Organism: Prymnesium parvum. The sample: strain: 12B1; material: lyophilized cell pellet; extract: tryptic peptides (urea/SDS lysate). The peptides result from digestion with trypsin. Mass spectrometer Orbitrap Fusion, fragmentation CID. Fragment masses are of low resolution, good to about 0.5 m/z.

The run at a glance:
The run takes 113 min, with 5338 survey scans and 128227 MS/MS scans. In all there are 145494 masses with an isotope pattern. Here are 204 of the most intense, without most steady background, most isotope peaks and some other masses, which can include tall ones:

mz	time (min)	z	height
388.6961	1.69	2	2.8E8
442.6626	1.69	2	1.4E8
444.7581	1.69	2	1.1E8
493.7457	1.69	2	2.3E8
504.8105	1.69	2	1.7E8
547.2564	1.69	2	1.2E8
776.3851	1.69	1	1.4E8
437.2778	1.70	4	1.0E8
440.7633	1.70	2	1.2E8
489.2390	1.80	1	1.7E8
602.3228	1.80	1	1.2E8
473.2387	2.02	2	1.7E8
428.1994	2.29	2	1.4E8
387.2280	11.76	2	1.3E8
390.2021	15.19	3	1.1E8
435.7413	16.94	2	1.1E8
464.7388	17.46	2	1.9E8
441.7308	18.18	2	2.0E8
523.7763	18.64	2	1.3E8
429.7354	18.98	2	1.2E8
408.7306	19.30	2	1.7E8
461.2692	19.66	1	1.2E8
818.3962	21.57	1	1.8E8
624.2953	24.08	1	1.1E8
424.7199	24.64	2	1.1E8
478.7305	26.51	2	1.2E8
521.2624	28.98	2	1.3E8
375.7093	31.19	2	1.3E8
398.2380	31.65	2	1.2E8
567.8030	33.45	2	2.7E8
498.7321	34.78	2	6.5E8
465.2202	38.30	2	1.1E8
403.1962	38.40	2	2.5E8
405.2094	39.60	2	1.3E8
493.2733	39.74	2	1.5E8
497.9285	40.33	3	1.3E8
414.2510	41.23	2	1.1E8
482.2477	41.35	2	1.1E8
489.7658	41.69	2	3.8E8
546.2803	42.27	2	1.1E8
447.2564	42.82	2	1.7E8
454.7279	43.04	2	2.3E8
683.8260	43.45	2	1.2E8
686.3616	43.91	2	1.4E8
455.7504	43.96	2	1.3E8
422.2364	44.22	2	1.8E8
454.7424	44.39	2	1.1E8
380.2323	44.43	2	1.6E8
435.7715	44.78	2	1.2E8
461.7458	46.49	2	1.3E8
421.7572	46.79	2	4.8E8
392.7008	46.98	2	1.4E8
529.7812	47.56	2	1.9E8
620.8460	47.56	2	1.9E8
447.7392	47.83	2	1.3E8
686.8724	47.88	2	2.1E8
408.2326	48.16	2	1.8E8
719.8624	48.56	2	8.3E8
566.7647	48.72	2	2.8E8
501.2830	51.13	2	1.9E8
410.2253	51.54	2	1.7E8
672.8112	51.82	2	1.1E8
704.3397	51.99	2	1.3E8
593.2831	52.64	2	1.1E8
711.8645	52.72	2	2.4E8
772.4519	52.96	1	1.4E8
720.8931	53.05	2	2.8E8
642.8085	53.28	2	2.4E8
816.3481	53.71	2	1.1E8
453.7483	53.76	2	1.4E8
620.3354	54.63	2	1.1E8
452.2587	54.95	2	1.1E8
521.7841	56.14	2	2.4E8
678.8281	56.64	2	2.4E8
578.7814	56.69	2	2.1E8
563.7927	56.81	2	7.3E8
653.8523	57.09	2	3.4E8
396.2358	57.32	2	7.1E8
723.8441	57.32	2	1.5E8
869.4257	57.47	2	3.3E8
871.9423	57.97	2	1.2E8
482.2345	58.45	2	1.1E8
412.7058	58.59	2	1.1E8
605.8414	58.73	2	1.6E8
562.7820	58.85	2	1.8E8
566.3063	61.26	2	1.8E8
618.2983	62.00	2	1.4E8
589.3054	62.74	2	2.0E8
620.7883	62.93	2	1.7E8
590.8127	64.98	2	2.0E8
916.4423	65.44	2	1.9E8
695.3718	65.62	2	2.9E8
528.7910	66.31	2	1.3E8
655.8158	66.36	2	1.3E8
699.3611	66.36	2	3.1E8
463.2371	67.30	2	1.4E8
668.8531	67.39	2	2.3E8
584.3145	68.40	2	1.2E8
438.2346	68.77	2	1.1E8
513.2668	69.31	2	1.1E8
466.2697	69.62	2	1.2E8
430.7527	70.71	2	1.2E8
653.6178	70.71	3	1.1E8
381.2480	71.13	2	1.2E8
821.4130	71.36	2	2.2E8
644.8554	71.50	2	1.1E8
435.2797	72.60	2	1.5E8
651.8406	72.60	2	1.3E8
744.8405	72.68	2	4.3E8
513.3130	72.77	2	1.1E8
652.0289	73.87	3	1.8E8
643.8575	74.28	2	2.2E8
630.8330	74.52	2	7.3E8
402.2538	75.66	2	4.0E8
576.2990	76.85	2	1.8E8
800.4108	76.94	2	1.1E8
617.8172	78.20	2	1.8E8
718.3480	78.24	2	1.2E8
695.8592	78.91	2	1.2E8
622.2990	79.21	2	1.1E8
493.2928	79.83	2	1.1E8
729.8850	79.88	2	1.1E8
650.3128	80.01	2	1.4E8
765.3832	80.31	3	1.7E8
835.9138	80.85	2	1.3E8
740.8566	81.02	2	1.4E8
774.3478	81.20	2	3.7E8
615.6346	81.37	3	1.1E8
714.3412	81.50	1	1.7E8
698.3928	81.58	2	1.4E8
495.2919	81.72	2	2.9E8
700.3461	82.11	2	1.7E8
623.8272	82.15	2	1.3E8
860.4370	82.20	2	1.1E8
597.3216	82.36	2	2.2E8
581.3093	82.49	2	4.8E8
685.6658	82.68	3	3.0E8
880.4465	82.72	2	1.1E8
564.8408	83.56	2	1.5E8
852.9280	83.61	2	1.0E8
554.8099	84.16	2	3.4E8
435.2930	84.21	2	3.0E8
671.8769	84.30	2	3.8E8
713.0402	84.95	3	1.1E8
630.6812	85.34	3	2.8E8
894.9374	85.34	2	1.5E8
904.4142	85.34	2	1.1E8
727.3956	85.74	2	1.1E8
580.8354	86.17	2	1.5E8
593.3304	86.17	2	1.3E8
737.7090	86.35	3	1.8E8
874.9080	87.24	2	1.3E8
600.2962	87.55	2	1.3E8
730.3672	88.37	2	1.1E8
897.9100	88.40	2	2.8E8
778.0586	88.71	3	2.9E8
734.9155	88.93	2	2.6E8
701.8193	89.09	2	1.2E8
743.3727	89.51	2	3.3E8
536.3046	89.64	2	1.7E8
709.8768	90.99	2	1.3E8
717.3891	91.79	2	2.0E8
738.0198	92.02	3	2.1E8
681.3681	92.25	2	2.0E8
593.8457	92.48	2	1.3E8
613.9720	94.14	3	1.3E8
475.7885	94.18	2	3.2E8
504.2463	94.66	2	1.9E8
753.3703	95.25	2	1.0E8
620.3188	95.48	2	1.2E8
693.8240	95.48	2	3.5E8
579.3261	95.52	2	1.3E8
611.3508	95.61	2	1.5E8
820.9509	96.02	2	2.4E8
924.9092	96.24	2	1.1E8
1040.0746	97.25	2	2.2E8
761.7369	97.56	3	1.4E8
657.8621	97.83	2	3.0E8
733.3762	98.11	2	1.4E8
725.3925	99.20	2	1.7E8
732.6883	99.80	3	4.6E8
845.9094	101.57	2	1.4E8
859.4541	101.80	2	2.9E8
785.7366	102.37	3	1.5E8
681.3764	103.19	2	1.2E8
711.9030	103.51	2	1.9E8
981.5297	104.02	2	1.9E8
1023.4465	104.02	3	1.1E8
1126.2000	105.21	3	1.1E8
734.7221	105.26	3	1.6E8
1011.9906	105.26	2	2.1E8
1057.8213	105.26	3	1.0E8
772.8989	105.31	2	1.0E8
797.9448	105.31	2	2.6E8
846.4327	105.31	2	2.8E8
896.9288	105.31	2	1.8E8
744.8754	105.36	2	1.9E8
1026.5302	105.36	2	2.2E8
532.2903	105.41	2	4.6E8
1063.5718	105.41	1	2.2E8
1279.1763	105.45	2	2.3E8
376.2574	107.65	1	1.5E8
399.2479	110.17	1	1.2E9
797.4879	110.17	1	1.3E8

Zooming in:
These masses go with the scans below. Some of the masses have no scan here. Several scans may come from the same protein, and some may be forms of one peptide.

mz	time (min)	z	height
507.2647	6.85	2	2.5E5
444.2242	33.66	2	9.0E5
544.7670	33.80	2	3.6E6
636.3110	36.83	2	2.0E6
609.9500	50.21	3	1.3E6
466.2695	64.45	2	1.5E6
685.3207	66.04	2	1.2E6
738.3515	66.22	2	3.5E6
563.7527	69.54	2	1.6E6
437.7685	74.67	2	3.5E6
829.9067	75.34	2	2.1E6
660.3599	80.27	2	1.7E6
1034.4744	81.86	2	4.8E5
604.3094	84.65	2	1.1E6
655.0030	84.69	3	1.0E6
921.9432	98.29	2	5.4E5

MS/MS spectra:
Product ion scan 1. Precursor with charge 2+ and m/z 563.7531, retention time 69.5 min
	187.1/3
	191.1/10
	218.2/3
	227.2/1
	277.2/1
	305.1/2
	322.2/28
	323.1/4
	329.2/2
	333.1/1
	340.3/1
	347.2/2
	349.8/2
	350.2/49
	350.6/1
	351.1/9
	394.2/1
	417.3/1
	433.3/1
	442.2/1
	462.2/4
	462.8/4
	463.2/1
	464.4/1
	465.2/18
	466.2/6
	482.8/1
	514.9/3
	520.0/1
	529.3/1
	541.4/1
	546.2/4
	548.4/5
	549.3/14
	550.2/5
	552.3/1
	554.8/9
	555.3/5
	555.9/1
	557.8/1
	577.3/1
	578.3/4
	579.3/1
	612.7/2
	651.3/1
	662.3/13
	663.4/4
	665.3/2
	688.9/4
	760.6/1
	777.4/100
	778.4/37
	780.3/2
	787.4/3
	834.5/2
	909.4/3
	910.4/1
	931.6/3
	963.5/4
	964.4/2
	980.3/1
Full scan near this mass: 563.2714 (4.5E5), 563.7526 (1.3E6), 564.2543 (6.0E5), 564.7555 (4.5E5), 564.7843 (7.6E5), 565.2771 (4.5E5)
Assigned peaks: {"218.2": "y(2)", "347.2": "y(3)", "462.2": "y(4)", "549.3": "y(5)", "662.3": "y(6)", "777.4": "y(7)", "963.5": "y(8)", "350.2": "b(2)", "465.2": "b(3)", "578.3": "b(4)", "909.4": "b(7)", "322.2": "a(2)", "554.8": "p-H2O++", "466.2": "b(3) isotope", "550.2": "y(5) isotope", "579.3": "b(4) isotope", "663.4": "y(6) isotope", "778.4": "y(7) isotope", "910.4": "b(7) isotope", "964.4": "y(8) isotope"}
Suggested sequence: YWDLSDEAK (confidence 99%)
Source protein: Rab GDP dissociation inhibitor (AB1Y20_003888, A0AB34J913)

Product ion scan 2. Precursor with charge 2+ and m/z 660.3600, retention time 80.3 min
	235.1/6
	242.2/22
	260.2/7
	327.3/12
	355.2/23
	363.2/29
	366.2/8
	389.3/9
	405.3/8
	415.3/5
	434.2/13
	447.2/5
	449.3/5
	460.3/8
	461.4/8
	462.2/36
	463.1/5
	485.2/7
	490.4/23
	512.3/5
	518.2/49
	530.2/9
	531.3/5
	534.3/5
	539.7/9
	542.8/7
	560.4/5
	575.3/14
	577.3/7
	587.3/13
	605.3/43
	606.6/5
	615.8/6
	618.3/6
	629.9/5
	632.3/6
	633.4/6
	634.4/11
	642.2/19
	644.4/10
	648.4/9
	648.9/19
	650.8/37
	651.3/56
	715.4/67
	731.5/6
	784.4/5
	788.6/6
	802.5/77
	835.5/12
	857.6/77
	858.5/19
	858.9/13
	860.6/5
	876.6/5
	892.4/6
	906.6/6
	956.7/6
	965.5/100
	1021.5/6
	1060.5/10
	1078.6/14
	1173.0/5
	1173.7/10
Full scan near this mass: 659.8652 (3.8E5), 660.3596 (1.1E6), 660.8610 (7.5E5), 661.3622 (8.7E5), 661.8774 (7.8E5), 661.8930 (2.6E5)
Assigned peaks: {"260.2": "y(2)", "389.3": "y(3)", "460.3": "y(4)", "715.4": "y(7)", "802.5": "y(8)", "965.5": "y(9)", "1078.6": "y(10)", "539.7": "y(10)++", "575.3": "y(11)++", "242.2": "b(3)", "355.2": "b(4)", "518.2": "b(5)", "605.3": "b(6)", "1060.5": "b(11)", "1173.7": "b(12)", "784.4": "y(8)-H2O", "587.3": "b(6)-H2O", "644.4": "b(7)-H2O", "327.3": "a(4)", "490.4": "a(5)", "634.4": "a(7)", "731.5": "a(8)", "651.3": "p-H2O++"}
Suggested sequence: GLALYSGPTAELK (confidence 99%)
Source protein: Rab GDP dissociation inhibitor (AB1Y20_003888, A0AB34J913)

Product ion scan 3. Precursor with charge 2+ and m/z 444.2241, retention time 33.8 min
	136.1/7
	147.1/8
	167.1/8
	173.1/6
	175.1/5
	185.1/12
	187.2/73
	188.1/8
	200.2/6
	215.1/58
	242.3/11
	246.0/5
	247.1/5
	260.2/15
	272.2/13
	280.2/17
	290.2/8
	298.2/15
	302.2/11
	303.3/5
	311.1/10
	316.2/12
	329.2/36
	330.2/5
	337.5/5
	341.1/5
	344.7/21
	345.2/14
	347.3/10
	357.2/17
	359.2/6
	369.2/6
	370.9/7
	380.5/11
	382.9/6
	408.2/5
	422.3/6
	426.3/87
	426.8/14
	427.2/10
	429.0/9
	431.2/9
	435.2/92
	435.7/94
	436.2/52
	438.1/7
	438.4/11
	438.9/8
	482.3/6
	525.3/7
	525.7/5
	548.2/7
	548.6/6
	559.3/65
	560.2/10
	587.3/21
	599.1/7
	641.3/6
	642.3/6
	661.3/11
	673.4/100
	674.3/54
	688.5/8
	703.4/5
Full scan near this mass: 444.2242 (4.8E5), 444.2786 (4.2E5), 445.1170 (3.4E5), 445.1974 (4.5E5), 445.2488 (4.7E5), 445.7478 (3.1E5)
Assigned peaks: {"147.1": "y(1)", "260.2": "y(2)", "347.3": "y(3)", "559.3": "y(5)", "280.2": "y(5)++", "673.4": "y(6)", "215.1": "b(2)", "329.2": "b(3)", "426.3": "b(4)", "311.1": "b(3)-H2O", "408.2": "b(4)-H2O", "187.2": "a(2)", "435.2": "p-H2O++", "560.2": "y(5) isotope", "674.3": "y(6) isotope"}
Suggested sequence: DVNPDSLK (confidence 85%); alternatively another sequence or form (confidence 15%)
Source protein: glutamine--tRNA ligase (AB1Y20_022378, A0AB34JJC6)

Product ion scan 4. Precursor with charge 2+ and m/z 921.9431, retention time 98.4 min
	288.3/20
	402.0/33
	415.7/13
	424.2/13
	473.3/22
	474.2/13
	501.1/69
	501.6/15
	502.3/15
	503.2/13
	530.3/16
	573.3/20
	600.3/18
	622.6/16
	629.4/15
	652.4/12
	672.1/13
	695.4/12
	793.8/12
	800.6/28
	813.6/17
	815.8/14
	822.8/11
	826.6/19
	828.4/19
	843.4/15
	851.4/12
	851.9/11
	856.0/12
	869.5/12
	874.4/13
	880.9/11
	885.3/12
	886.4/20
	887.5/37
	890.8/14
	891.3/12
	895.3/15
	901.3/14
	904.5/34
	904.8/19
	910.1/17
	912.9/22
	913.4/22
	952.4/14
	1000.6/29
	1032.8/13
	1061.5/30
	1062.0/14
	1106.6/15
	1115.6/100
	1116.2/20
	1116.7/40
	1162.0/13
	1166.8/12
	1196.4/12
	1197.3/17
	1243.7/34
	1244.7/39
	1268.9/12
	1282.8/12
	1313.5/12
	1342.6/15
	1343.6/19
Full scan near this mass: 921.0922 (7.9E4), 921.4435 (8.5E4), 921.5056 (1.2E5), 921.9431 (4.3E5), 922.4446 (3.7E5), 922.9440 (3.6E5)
Assigned peaks: {"288.3": "y(2)", "530.3": "y(4)", "629.4": "y(5)", "800.6": "y(7)", "1000.6": "y(9)", "1115.6": "y(10)", "1243.7": "y(11)", "622.6": "y(11)++", "1342.6": "y(12)", "672.1": "y(12)++", "402.0": "b(3)", "501.1": "b(4)", "600.3": "b(5)", "843.4": "b(7)", "1313.5": "b(12)", "1196.4": "b(11)-H2O", "473.3": "a(4)", "886.4": "a(8)", "912.9": "p-H2O++"}
Suggested sequence: C(pyrocam)EEVVKDAEGNVIELR (confidence 70%); alternatively another sequence or form (confidence 30%)
Source protein: glutamine--tRNA ligase (AB1Y20_022378, A0AB34JJC6), if the peptide is right

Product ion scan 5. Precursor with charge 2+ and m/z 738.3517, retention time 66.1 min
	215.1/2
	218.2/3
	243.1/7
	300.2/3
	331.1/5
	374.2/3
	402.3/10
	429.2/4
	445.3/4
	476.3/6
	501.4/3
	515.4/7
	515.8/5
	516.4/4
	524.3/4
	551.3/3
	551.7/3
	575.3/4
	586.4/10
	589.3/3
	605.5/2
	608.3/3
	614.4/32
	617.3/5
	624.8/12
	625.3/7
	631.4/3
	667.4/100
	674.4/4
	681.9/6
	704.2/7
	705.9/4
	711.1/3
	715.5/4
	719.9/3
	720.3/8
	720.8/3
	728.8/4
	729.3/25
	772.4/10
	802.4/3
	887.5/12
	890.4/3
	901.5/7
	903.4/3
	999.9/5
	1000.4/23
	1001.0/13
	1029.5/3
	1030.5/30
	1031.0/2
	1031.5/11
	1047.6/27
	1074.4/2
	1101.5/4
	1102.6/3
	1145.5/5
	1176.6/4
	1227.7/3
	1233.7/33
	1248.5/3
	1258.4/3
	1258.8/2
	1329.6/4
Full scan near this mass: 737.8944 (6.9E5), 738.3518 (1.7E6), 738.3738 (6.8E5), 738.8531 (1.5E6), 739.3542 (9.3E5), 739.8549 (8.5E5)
Assigned peaks: {"218.2": "y(2)", "331.1": "y(3)", "402.3": "y(4)", "515.4": "y(5)", "586.4": "y(6)", "715.5": "y(7)", "772.4": "y(8)", "887.5": "y(9)", "1047.6": "y(10)", "524.3": "y(10)++", "1176.6": "y(11)", "1233.7": "y(12)", "617.3": "y(12)++", "681.9": "y(13)++", "243.1": "b(2)", "300.2": "b(3)", "429.2": "b(4)", "589.3": "b(5)", "704.2": "b(6)", "890.4": "b(8)", "1074.4": "b(10)", "1145.5": "b(11)", "1258.4": "b(12)", "1329.6": "b(13)", "1029.5": "y(10)-H2O", "1030.5": "y(10)-NH3", "215.1": "a(2)", "729.3": "p-H2O++"}
Suggested sequence: LEGEC(cam)DGEALALAK (confidence 99%)
Source protein: Rab GDP dissociation inhibitor (AB1Y20_003888, A0AB34J913)

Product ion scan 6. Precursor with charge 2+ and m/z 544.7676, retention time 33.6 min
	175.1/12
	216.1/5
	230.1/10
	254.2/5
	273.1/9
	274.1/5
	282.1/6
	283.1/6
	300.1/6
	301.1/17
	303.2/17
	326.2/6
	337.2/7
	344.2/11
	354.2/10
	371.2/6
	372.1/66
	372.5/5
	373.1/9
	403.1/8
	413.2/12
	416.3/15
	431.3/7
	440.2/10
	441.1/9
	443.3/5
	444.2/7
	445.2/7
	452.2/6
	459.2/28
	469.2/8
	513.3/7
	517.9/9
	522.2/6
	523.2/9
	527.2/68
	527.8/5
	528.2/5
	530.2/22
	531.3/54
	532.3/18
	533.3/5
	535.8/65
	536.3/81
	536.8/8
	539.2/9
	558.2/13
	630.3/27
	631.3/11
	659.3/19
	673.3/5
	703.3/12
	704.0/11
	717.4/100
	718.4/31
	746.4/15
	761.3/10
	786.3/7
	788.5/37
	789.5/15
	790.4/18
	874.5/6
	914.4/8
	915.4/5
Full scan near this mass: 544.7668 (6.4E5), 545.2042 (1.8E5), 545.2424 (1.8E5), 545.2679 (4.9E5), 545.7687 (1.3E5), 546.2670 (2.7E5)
Assigned peaks: {"175.1": "y(1)", "303.2": "y(2)", "416.3": "y(3)", "531.3": "y(4)", "630.3": "y(5)", "717.4": "y(6)", "788.5": "y(7)", "230.1": "b(3)", "301.1": "b(4)", "372.1": "b(5)", "459.2": "b(6)", "558.2": "b(7)", "673.3": "b(8)", "786.3": "b(9)", "914.4": "b(10)", "513.3": "y(4)-H2O", "354.2": "b(5)-H2O", "273.1": "a(4)", "344.2": "a(5)", "431.3": "a(6)", "535.8": "p-H2O++", "532.3": "y(4) isotope", "631.3": "y(5) isotope", "718.4": "y(6) isotope", "789.5": "y(7) isotope", "915.4": "b(10) isotope"}
Suggested sequence: GGDAASVDLQR (confidence 99%)
Source protein: Rab GDP dissociation inhibitor (AB1Y20_003888, A0AB34J913)

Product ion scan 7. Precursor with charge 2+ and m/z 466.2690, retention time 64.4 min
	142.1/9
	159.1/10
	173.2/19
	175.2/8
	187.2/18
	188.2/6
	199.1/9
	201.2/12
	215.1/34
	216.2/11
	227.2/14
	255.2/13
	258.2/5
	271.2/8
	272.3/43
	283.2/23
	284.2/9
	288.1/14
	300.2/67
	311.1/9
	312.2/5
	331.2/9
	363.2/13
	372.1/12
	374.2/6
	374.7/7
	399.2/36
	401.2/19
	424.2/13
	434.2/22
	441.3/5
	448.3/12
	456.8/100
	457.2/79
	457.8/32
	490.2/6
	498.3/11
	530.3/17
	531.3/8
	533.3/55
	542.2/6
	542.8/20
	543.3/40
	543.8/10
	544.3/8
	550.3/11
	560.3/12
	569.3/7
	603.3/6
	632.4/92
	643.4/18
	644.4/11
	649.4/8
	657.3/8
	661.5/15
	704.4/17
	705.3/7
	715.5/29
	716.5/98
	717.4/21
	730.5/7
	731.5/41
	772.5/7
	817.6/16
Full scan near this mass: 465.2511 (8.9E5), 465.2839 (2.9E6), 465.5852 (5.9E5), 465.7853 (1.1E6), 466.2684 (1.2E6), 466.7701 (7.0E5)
Assigned peaks: {"175.2": "y(1)", "363.2": "y(3)", "434.2": "y(4)", "533.3": "y(5)", "632.4": "y(6)", "300.2": "b(2)", "399.2": "b(3)", "498.3": "b(4)", "569.3": "b(5)", "272.3": "a(2)", "456.8": "p-H2O++"}
Suggested sequence: WLVVASTR (confidence 98%)
Source protein: Rab GDP dissociation inhibitor (AB1Y20_003888, A0AB34J913)

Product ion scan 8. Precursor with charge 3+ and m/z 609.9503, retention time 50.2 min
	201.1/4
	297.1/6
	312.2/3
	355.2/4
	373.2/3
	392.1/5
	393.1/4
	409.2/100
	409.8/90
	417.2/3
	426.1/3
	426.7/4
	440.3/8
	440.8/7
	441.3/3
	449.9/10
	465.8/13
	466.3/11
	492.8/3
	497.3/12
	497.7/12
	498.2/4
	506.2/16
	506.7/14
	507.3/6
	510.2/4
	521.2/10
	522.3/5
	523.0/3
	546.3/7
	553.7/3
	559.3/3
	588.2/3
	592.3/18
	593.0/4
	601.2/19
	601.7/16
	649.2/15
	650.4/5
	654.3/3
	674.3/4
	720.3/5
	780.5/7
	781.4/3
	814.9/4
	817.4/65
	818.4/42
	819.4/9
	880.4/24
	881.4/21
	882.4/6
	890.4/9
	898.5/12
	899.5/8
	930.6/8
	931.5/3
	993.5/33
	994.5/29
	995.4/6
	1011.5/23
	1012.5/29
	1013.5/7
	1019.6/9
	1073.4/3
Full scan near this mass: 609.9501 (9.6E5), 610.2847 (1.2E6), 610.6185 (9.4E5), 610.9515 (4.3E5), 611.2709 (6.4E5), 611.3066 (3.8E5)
Assigned peaks: {"392.1": "y(3)", "521.2": "y(4)", "649.2": "y(5)", "817.4": "y(7)", "409.2": "y(7)++", "930.6": "y(8)", "465.8": "y(8)++", "201.1": "b(2)", "898.5": "b(8)", "449.9": "b(8)++", "1011.5": "b(9)", "654.3": "b(12)++", "880.4": "b(8)-H2O", "993.5": "b(9)-H2O", "497.3": "b(9)-H2O++", "506.2": "b(9)++ or y(9)-H2O++", "650.4": "y(5) isotope", "818.4": "y(7) isotope", "899.5": "b(8) isotope", "931.5": "y(8) isotope"}
Suggested sequence: EATSC(cam)HLVIPAQEC(cam)GR (confidence 90%)
Source protein: Rab GDP dissociation inhibitor (AB1Y20_003888, A0AB34J913)

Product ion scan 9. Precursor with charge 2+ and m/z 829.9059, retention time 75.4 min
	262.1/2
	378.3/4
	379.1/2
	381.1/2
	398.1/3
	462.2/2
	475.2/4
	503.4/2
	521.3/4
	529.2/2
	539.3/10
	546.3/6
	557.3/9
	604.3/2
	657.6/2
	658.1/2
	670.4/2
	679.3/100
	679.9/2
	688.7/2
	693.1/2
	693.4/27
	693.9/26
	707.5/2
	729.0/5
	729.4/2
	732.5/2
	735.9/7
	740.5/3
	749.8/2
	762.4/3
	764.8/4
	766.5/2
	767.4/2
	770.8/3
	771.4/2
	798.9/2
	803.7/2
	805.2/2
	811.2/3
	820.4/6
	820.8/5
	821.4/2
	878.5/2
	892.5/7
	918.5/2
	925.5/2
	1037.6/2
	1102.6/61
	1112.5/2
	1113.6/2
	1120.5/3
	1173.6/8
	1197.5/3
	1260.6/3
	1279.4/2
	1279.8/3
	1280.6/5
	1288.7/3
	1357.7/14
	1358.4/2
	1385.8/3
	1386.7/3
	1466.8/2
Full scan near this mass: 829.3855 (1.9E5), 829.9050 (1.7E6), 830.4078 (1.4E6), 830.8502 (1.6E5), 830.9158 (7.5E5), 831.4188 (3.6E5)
Assigned peaks: {"262.1": "y(2)", "462.2": "y(4)", "604.3": "y(6)", "732.5": "y(7)", "918.5": "y(8)", "1102.6": "y(10)", "1173.6": "y(11)", "1260.6": "y(12)", "1357.7": "y(13)", "679.3": "y(13)++", "735.9": "y(14)++", "557.3": "b(6)", "1197.5": "b(12)", "539.3": "b(6)-H2O", "820.8": "p-H2O++"}
Suggested sequence: STIPSAPSWQAAAESR (confidence 99%)
Source protein: Rab GDP dissociation inhibitor (AB1Y20_003888, A0AB34J913)

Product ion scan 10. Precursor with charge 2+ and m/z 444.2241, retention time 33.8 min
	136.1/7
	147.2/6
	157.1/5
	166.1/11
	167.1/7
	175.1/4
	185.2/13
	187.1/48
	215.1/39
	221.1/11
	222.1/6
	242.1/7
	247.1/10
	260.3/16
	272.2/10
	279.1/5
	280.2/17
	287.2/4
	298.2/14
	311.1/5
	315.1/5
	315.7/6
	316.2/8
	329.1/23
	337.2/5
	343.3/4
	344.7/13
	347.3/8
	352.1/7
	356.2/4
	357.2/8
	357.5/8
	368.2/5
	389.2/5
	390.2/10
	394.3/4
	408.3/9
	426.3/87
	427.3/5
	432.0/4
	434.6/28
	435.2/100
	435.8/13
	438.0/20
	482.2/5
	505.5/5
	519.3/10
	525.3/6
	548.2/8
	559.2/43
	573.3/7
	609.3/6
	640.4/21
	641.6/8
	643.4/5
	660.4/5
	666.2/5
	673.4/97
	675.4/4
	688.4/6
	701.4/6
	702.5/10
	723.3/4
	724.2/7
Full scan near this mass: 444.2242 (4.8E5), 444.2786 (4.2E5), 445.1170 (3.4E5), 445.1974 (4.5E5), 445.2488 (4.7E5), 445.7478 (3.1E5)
The same precursor as scan 3 and at about the same time. Shared peaks include scan 3's b(3), b(4), y(1), y(2), y(3), y(5), y(5)++ and y(6).
Assigned peaks: {"147.2": "y(1)", "260.3": "y(2)", "347.3": "y(3)", "559.2": "y(5)", "280.2": "y(5)++", "673.4": "y(6)", "215.1": "b(2)", "329.1": "b(3)", "426.3": "b(4)", "311.1": "b(3)-H2O", "408.3": "b(4)-H2O", "723.3": "b(7)-H2O", "187.1": "a(2)", "435.2": "p-H2O++", "427.3": "b(4) isotope"}
Suggested sequence: DVNPDSLK (confidence 80%); alternatively another sequence or form (confidence 20%)
Source protein: glutamine--tRNA ligase (AB1Y20_022378, A0AB34JJC6), if the peptide is right

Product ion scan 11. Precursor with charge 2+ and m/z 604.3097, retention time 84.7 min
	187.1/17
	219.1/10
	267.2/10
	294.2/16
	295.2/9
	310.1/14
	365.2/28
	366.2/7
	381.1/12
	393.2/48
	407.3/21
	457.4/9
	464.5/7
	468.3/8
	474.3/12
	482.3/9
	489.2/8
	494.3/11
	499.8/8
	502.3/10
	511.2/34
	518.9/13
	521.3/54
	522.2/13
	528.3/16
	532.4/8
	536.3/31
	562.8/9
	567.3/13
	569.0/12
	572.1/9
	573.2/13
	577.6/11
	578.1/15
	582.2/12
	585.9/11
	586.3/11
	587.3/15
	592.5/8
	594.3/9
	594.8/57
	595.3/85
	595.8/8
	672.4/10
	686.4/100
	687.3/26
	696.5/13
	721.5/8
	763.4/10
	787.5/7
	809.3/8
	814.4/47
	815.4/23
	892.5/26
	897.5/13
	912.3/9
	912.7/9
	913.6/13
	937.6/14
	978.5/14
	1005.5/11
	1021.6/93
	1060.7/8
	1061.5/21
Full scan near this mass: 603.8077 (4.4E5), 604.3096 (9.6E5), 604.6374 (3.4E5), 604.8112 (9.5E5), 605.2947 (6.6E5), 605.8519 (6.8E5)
Assigned peaks: {"294.2": "y(2)", "407.3": "y(3)", "536.3": "y(4)", "763.4": "y(6)", "892.5": "y(7)", "1021.6": "y(8)", "511.2": "y(8)++", "187.1": "b(2)", "672.4": "b(6)", "1061.5": "b(9)", "897.5": "b(8)-NH3", "595.3": "p-H2O++"}
Suggested sequence: SVEENLELFK (confidence 99%)
Source protein: glutamine--tRNA ligase (AB1Y20_022378, A0AB34JJC6)

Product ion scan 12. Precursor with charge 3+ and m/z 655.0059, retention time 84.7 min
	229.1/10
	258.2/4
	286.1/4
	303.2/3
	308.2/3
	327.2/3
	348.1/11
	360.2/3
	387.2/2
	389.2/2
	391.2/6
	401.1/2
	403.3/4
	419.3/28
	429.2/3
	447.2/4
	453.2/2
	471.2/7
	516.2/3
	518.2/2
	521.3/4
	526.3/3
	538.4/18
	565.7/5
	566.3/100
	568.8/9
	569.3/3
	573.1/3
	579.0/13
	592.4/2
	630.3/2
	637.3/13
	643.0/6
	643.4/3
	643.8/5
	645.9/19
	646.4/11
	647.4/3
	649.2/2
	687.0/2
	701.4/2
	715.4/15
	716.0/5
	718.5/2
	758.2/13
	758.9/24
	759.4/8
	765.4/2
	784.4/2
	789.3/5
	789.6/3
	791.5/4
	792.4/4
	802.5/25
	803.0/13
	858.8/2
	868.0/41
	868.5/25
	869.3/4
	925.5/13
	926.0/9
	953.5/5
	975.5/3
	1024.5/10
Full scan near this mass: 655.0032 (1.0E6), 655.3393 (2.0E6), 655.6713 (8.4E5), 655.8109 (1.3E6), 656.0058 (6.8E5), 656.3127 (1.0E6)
Assigned peaks: {"687.0": "y(11)++", "715.4": "y(12)++", "758.9": "y(13)++", "802.5": "y(14)++", "868.0": "y(15)++", "579.0": "y(15)+++", "925.5": "y(16)++", "229.1": "b(2)", "360.2": "b(3)", "447.2": "b(4)", "429.2": "b(4)-H2O", "419.3": "a(4)"}
Suggested sequence: IDMSSGNINLRDPVIYR (confidence 98%)
Source protein: glutamine--tRNA ligase (AB1Y20_022378, A0AB34JJC6)

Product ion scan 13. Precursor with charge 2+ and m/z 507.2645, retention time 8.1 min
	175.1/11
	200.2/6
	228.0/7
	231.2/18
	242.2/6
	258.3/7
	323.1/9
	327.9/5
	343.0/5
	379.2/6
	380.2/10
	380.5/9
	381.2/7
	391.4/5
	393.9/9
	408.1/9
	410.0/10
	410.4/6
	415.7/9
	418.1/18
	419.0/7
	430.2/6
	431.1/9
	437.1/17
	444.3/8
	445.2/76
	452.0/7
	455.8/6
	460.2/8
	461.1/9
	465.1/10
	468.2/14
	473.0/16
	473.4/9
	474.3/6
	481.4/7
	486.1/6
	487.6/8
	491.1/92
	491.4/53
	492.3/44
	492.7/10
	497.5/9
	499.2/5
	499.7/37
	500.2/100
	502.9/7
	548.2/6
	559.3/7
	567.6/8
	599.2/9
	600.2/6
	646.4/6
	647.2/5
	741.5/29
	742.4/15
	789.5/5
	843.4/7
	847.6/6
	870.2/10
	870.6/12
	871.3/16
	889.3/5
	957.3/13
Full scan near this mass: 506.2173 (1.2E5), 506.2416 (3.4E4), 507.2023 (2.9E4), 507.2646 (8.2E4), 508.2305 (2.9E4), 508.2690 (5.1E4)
Assigned peaks: {"175.1": "y(1)", "468.2": "y(5)-NH3"}
Suggested sequence: RDAWAAAPR (confidence 90%)
Source protein: Uncharacterized protein (AB1Y20_010902, A0AB34ISN7)

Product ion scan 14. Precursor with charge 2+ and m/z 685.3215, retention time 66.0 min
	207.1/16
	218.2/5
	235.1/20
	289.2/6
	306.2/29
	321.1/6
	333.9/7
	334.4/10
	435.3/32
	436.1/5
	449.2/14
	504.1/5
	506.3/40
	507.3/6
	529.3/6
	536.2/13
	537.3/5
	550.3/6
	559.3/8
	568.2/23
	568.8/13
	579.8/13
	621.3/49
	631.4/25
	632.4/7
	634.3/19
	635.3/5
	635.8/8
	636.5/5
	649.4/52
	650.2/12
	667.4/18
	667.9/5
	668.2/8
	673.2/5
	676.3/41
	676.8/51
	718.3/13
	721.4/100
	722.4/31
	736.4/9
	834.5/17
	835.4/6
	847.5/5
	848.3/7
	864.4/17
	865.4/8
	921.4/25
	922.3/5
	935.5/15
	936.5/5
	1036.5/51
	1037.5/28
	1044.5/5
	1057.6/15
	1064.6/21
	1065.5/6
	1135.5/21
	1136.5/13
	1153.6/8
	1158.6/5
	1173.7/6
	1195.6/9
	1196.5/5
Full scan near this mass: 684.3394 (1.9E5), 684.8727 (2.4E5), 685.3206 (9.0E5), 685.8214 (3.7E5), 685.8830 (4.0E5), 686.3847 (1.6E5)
Assigned peaks: {"435.3": "y(3)", "506.3": "y(4)", "634.3": "y(5)", "721.4": "y(6)", "834.5": "y(7)", "921.4": "y(8)", "1036.5": "y(9)", "1135.5": "y(10)", "568.2": "y(10)++", "235.1": "b(2)", "334.4": "b(3)", "449.2": "b(4)", "536.2": "b(5)", "649.4": "b(6)", "736.4": "b(7)", "864.4": "b(8)", "935.5": "b(9)", "1064.6": "b(10)", "1195.6": "b(11)", "289.2": "y(2)-NH3", "559.3": "y(10)-H2O++", "631.4": "b(6)-H2O", "718.3": "b(7)-H2O", "847.5": "b(8)-NH3", "207.1": "a(2)", "306.2": "y(2) or a(3)", "676.8": "p-H2O++", "436.1": "y(3) isotope", "507.3": "y(4) isotope", "537.3": "b(5) isotope", "632.4": "b(6)-H2O isotope", "635.3": "y(5) isotope", "650.2": "b(6) isotope", "722.4": "y(6) isotope", "835.4": "y(7) isotope", "865.4": "b(8) isotope", "922.3": "y(8) isotope", "936.5": "b(9) isotope", "1037.5": "y(9) isotope", "1065.5": "b(10) isotope", "1136.5": "y(10) isotope", "1196.5": "b(11) isotope"}
Suggested sequence: AYVDSLSQAEMR (confidence 99%)
Source protein: glutamine--tRNA ligase (AB1Y20_022378, A0AB34JJC6)

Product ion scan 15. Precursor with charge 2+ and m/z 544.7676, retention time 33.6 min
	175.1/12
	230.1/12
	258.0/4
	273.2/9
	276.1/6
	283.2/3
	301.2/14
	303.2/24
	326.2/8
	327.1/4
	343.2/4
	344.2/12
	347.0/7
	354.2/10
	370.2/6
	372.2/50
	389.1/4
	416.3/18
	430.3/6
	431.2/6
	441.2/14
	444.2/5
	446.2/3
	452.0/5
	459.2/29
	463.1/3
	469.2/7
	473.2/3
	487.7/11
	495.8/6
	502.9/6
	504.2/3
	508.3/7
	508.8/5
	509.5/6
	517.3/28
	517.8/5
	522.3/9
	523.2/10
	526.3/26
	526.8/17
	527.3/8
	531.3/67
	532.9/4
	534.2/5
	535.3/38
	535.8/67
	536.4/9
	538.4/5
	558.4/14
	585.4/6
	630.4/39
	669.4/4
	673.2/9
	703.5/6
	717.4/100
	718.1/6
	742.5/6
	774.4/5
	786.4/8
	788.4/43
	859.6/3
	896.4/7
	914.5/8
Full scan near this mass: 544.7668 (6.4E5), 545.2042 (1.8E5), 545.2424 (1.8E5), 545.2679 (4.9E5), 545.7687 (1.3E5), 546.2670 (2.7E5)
The same precursor as scan 6 and at about the same time. Shared peaks include scan 6's b(10), y(1), y(2), y(3), y(4), y(5), y(6) and y(7).
Assigned peaks: {"175.1": "y(1)", "303.2": "y(2)", "416.3": "y(3)", "531.3": "y(4)", "630.4": "y(5)", "717.4": "y(6)", "788.4": "y(7)", "859.6": "y(8)", "430.3": "y(8)++", "487.7": "y(9)++", "230.1": "b(3)", "301.2": "b(4)", "372.2": "b(5)", "459.2": "b(6)", "558.4": "b(7)", "673.2": "b(8)", "786.4": "b(9)", "914.5": "b(10)", "283.2": "b(4)-H2O", "354.2": "b(5)-H2O", "441.2": "b(6)-H2O", "896.4": "b(10)-H2O", "273.2": "a(4)", "344.2": "a(5)", "535.8": "p-H2O++"}
Suggested sequence: GGDAASVDLQR (confidence 99%)
Source protein: Rab GDP dissociation inhibitor (AB1Y20_003888, A0AB34J913)

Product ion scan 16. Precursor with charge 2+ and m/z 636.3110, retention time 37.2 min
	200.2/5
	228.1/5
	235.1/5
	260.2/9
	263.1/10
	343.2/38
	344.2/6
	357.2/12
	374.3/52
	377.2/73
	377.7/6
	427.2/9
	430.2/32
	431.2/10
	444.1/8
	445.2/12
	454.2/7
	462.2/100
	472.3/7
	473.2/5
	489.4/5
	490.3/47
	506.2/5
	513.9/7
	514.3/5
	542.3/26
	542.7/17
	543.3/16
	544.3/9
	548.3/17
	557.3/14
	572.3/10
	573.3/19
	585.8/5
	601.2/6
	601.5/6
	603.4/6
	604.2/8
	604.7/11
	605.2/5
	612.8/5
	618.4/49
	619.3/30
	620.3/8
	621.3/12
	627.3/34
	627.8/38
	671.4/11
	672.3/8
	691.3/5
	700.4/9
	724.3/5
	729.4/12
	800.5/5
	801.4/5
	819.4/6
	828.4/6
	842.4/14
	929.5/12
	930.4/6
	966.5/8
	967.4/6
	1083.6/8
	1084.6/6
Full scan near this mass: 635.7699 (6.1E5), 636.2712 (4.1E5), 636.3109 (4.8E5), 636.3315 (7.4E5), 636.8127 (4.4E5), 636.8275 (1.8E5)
Assigned peaks: {"430.2": "y(4)", "543.3": "y(5)", "671.4": "y(6)", "800.5": "y(7)", "929.5": "y(8)", "513.9": "y(9)++", "1083.6": "y(10)", "542.3": "y(10)++", "585.8": "y(11)++", "472.3": "b(5)", "601.2": "b(6)", "729.4": "b(7)", "842.4": "b(8)", "454.2": "b(5)-H2O", "444.1": "a(5)", "343.2": "y(3) or b(4)", "627.3": "p-H2O++", "431.2": "y(4) isotope", "930.4": "y(8) isotope", "1084.6": "y(10) isotope"}
Suggested sequence: TSGPEEQLSPAR (confidence 99%)
Source protein: Rab GDP dissociation inhibitor (AB1Y20_003888, A0AB34J913)

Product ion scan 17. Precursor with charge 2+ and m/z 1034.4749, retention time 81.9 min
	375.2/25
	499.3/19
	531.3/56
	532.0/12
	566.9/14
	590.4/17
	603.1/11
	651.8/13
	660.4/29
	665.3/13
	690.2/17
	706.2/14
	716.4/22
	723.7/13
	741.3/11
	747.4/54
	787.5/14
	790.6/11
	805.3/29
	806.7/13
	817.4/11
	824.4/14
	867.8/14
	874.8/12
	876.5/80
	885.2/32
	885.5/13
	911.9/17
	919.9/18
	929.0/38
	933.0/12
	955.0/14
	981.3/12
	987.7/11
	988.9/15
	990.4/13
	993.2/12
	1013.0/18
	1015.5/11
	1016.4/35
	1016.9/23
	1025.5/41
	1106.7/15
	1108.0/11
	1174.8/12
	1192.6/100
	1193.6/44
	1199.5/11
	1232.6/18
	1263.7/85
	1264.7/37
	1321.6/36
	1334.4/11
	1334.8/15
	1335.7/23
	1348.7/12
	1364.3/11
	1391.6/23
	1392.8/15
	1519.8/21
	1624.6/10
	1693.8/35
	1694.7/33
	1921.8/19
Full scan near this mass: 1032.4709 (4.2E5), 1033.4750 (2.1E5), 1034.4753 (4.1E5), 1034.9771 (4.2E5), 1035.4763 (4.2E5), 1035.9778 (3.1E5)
Assigned peaks: {"375.2": "y(3)", "531.3": "y(5)", "660.4": "y(6)", "747.4": "y(7)", "876.5": "y(8)", "1192.6": "y(11)", "1263.7": "y(12)", "1391.6": "y(14)", "590.4": "b(5)", "805.3": "b(8)", "1321.6": "b(13)", "1693.8": "b(17)", "1921.8": "b(19)", "1015.5": "y(10)-NH3", "716.4": "b(7)-H2O", "787.5": "b(8)-H2O", "1025.5": "p-H2O++", "1193.6": "y(11) isotope", "1264.7": "y(12) isotope", "1392.8": "y(14) isotope", "1694.7": "b(17) isotope"}
Suggested sequence: IVFDDSGAAC(cam)GVESEGVEVK (confidence 99%)
Source protein: Rab GDP dissociation inhibitor (AB1Y20_003888, A0AB34J913)

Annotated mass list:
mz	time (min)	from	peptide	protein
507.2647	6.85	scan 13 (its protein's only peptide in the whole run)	RDAWAAAPR	Uncharacterized protein (A0AB34ISN7) (rests on one peptide)
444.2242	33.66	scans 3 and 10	DVNPDSLK	glutamine--tRNA ligase (A0AB34JJC6)
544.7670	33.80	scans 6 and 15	GGDAASVDLQR	Rab GDP dissociation inhibitor (A0AB34J913)
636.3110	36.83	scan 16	TSGPEEQLSPAR	Rab GDP dissociation inhibitor (A0AB34J913)
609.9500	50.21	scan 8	EATSC(cam)HLVIPAQEC(cam)GR	Rab GDP dissociation inhibitor (A0AB34J913)
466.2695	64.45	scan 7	WLVVASTR	Rab GDP dissociation inhibitor (A0AB34J913)
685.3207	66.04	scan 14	AYVDSLSQAEMR	glutamine--tRNA ligase (A0AB34JJC6)
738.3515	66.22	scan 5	LEGEC(cam)DGEALALAK	Rab GDP dissociation inhibitor (A0AB34J913)
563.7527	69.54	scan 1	YWDLSDEAK	Rab GDP dissociation inhibitor (A0AB34J913)
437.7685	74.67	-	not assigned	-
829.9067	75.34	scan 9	STIPSAPSWQAAAESR	Rab GDP dissociation inhibitor (A0AB34J913)
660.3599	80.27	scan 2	GLALYSGPTAELK	Rab GDP dissociation inhibitor (A0AB34J913)
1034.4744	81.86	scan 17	IVFDDSGAAC(cam)GVESEGVEVK	Rab GDP dissociation inhibitor (A0AB34J913)
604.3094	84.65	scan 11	SVEENLELFK	glutamine--tRNA ligase (A0AB34JJC6)
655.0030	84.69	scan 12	IDMSSGNINLRDPVIYR	glutamine--tRNA ligase (A0AB34JJC6)
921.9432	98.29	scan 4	C(pyrocam)EEVVKDAEGNVIELR (uncertain)	glutamine--tRNA ligase (A0AB34JJC6), if the peptide is right

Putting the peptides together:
- Scans 1, 2, 5, 6, 7, 8, 9, 15, 16 and 17: 9 peptides of Rab GDP dissociation inhibitor (AB1Y20_003888, A0AB34J913). These scans cover residues 22-37, 73-83, 88-99, 220-228, 234-246, 309-328, 365-380 and 401-422 of its 492 residues.
- Scans 3, 11, 12 and 14: 4 peptides of glutamine--tRNA ligase (AB1Y20_022378, A0AB34JJC6). These scans cover residues 230-241, 260-269, 287-303 and 607-614 of its 669 residues. Scans 4 and 10 may belong here too.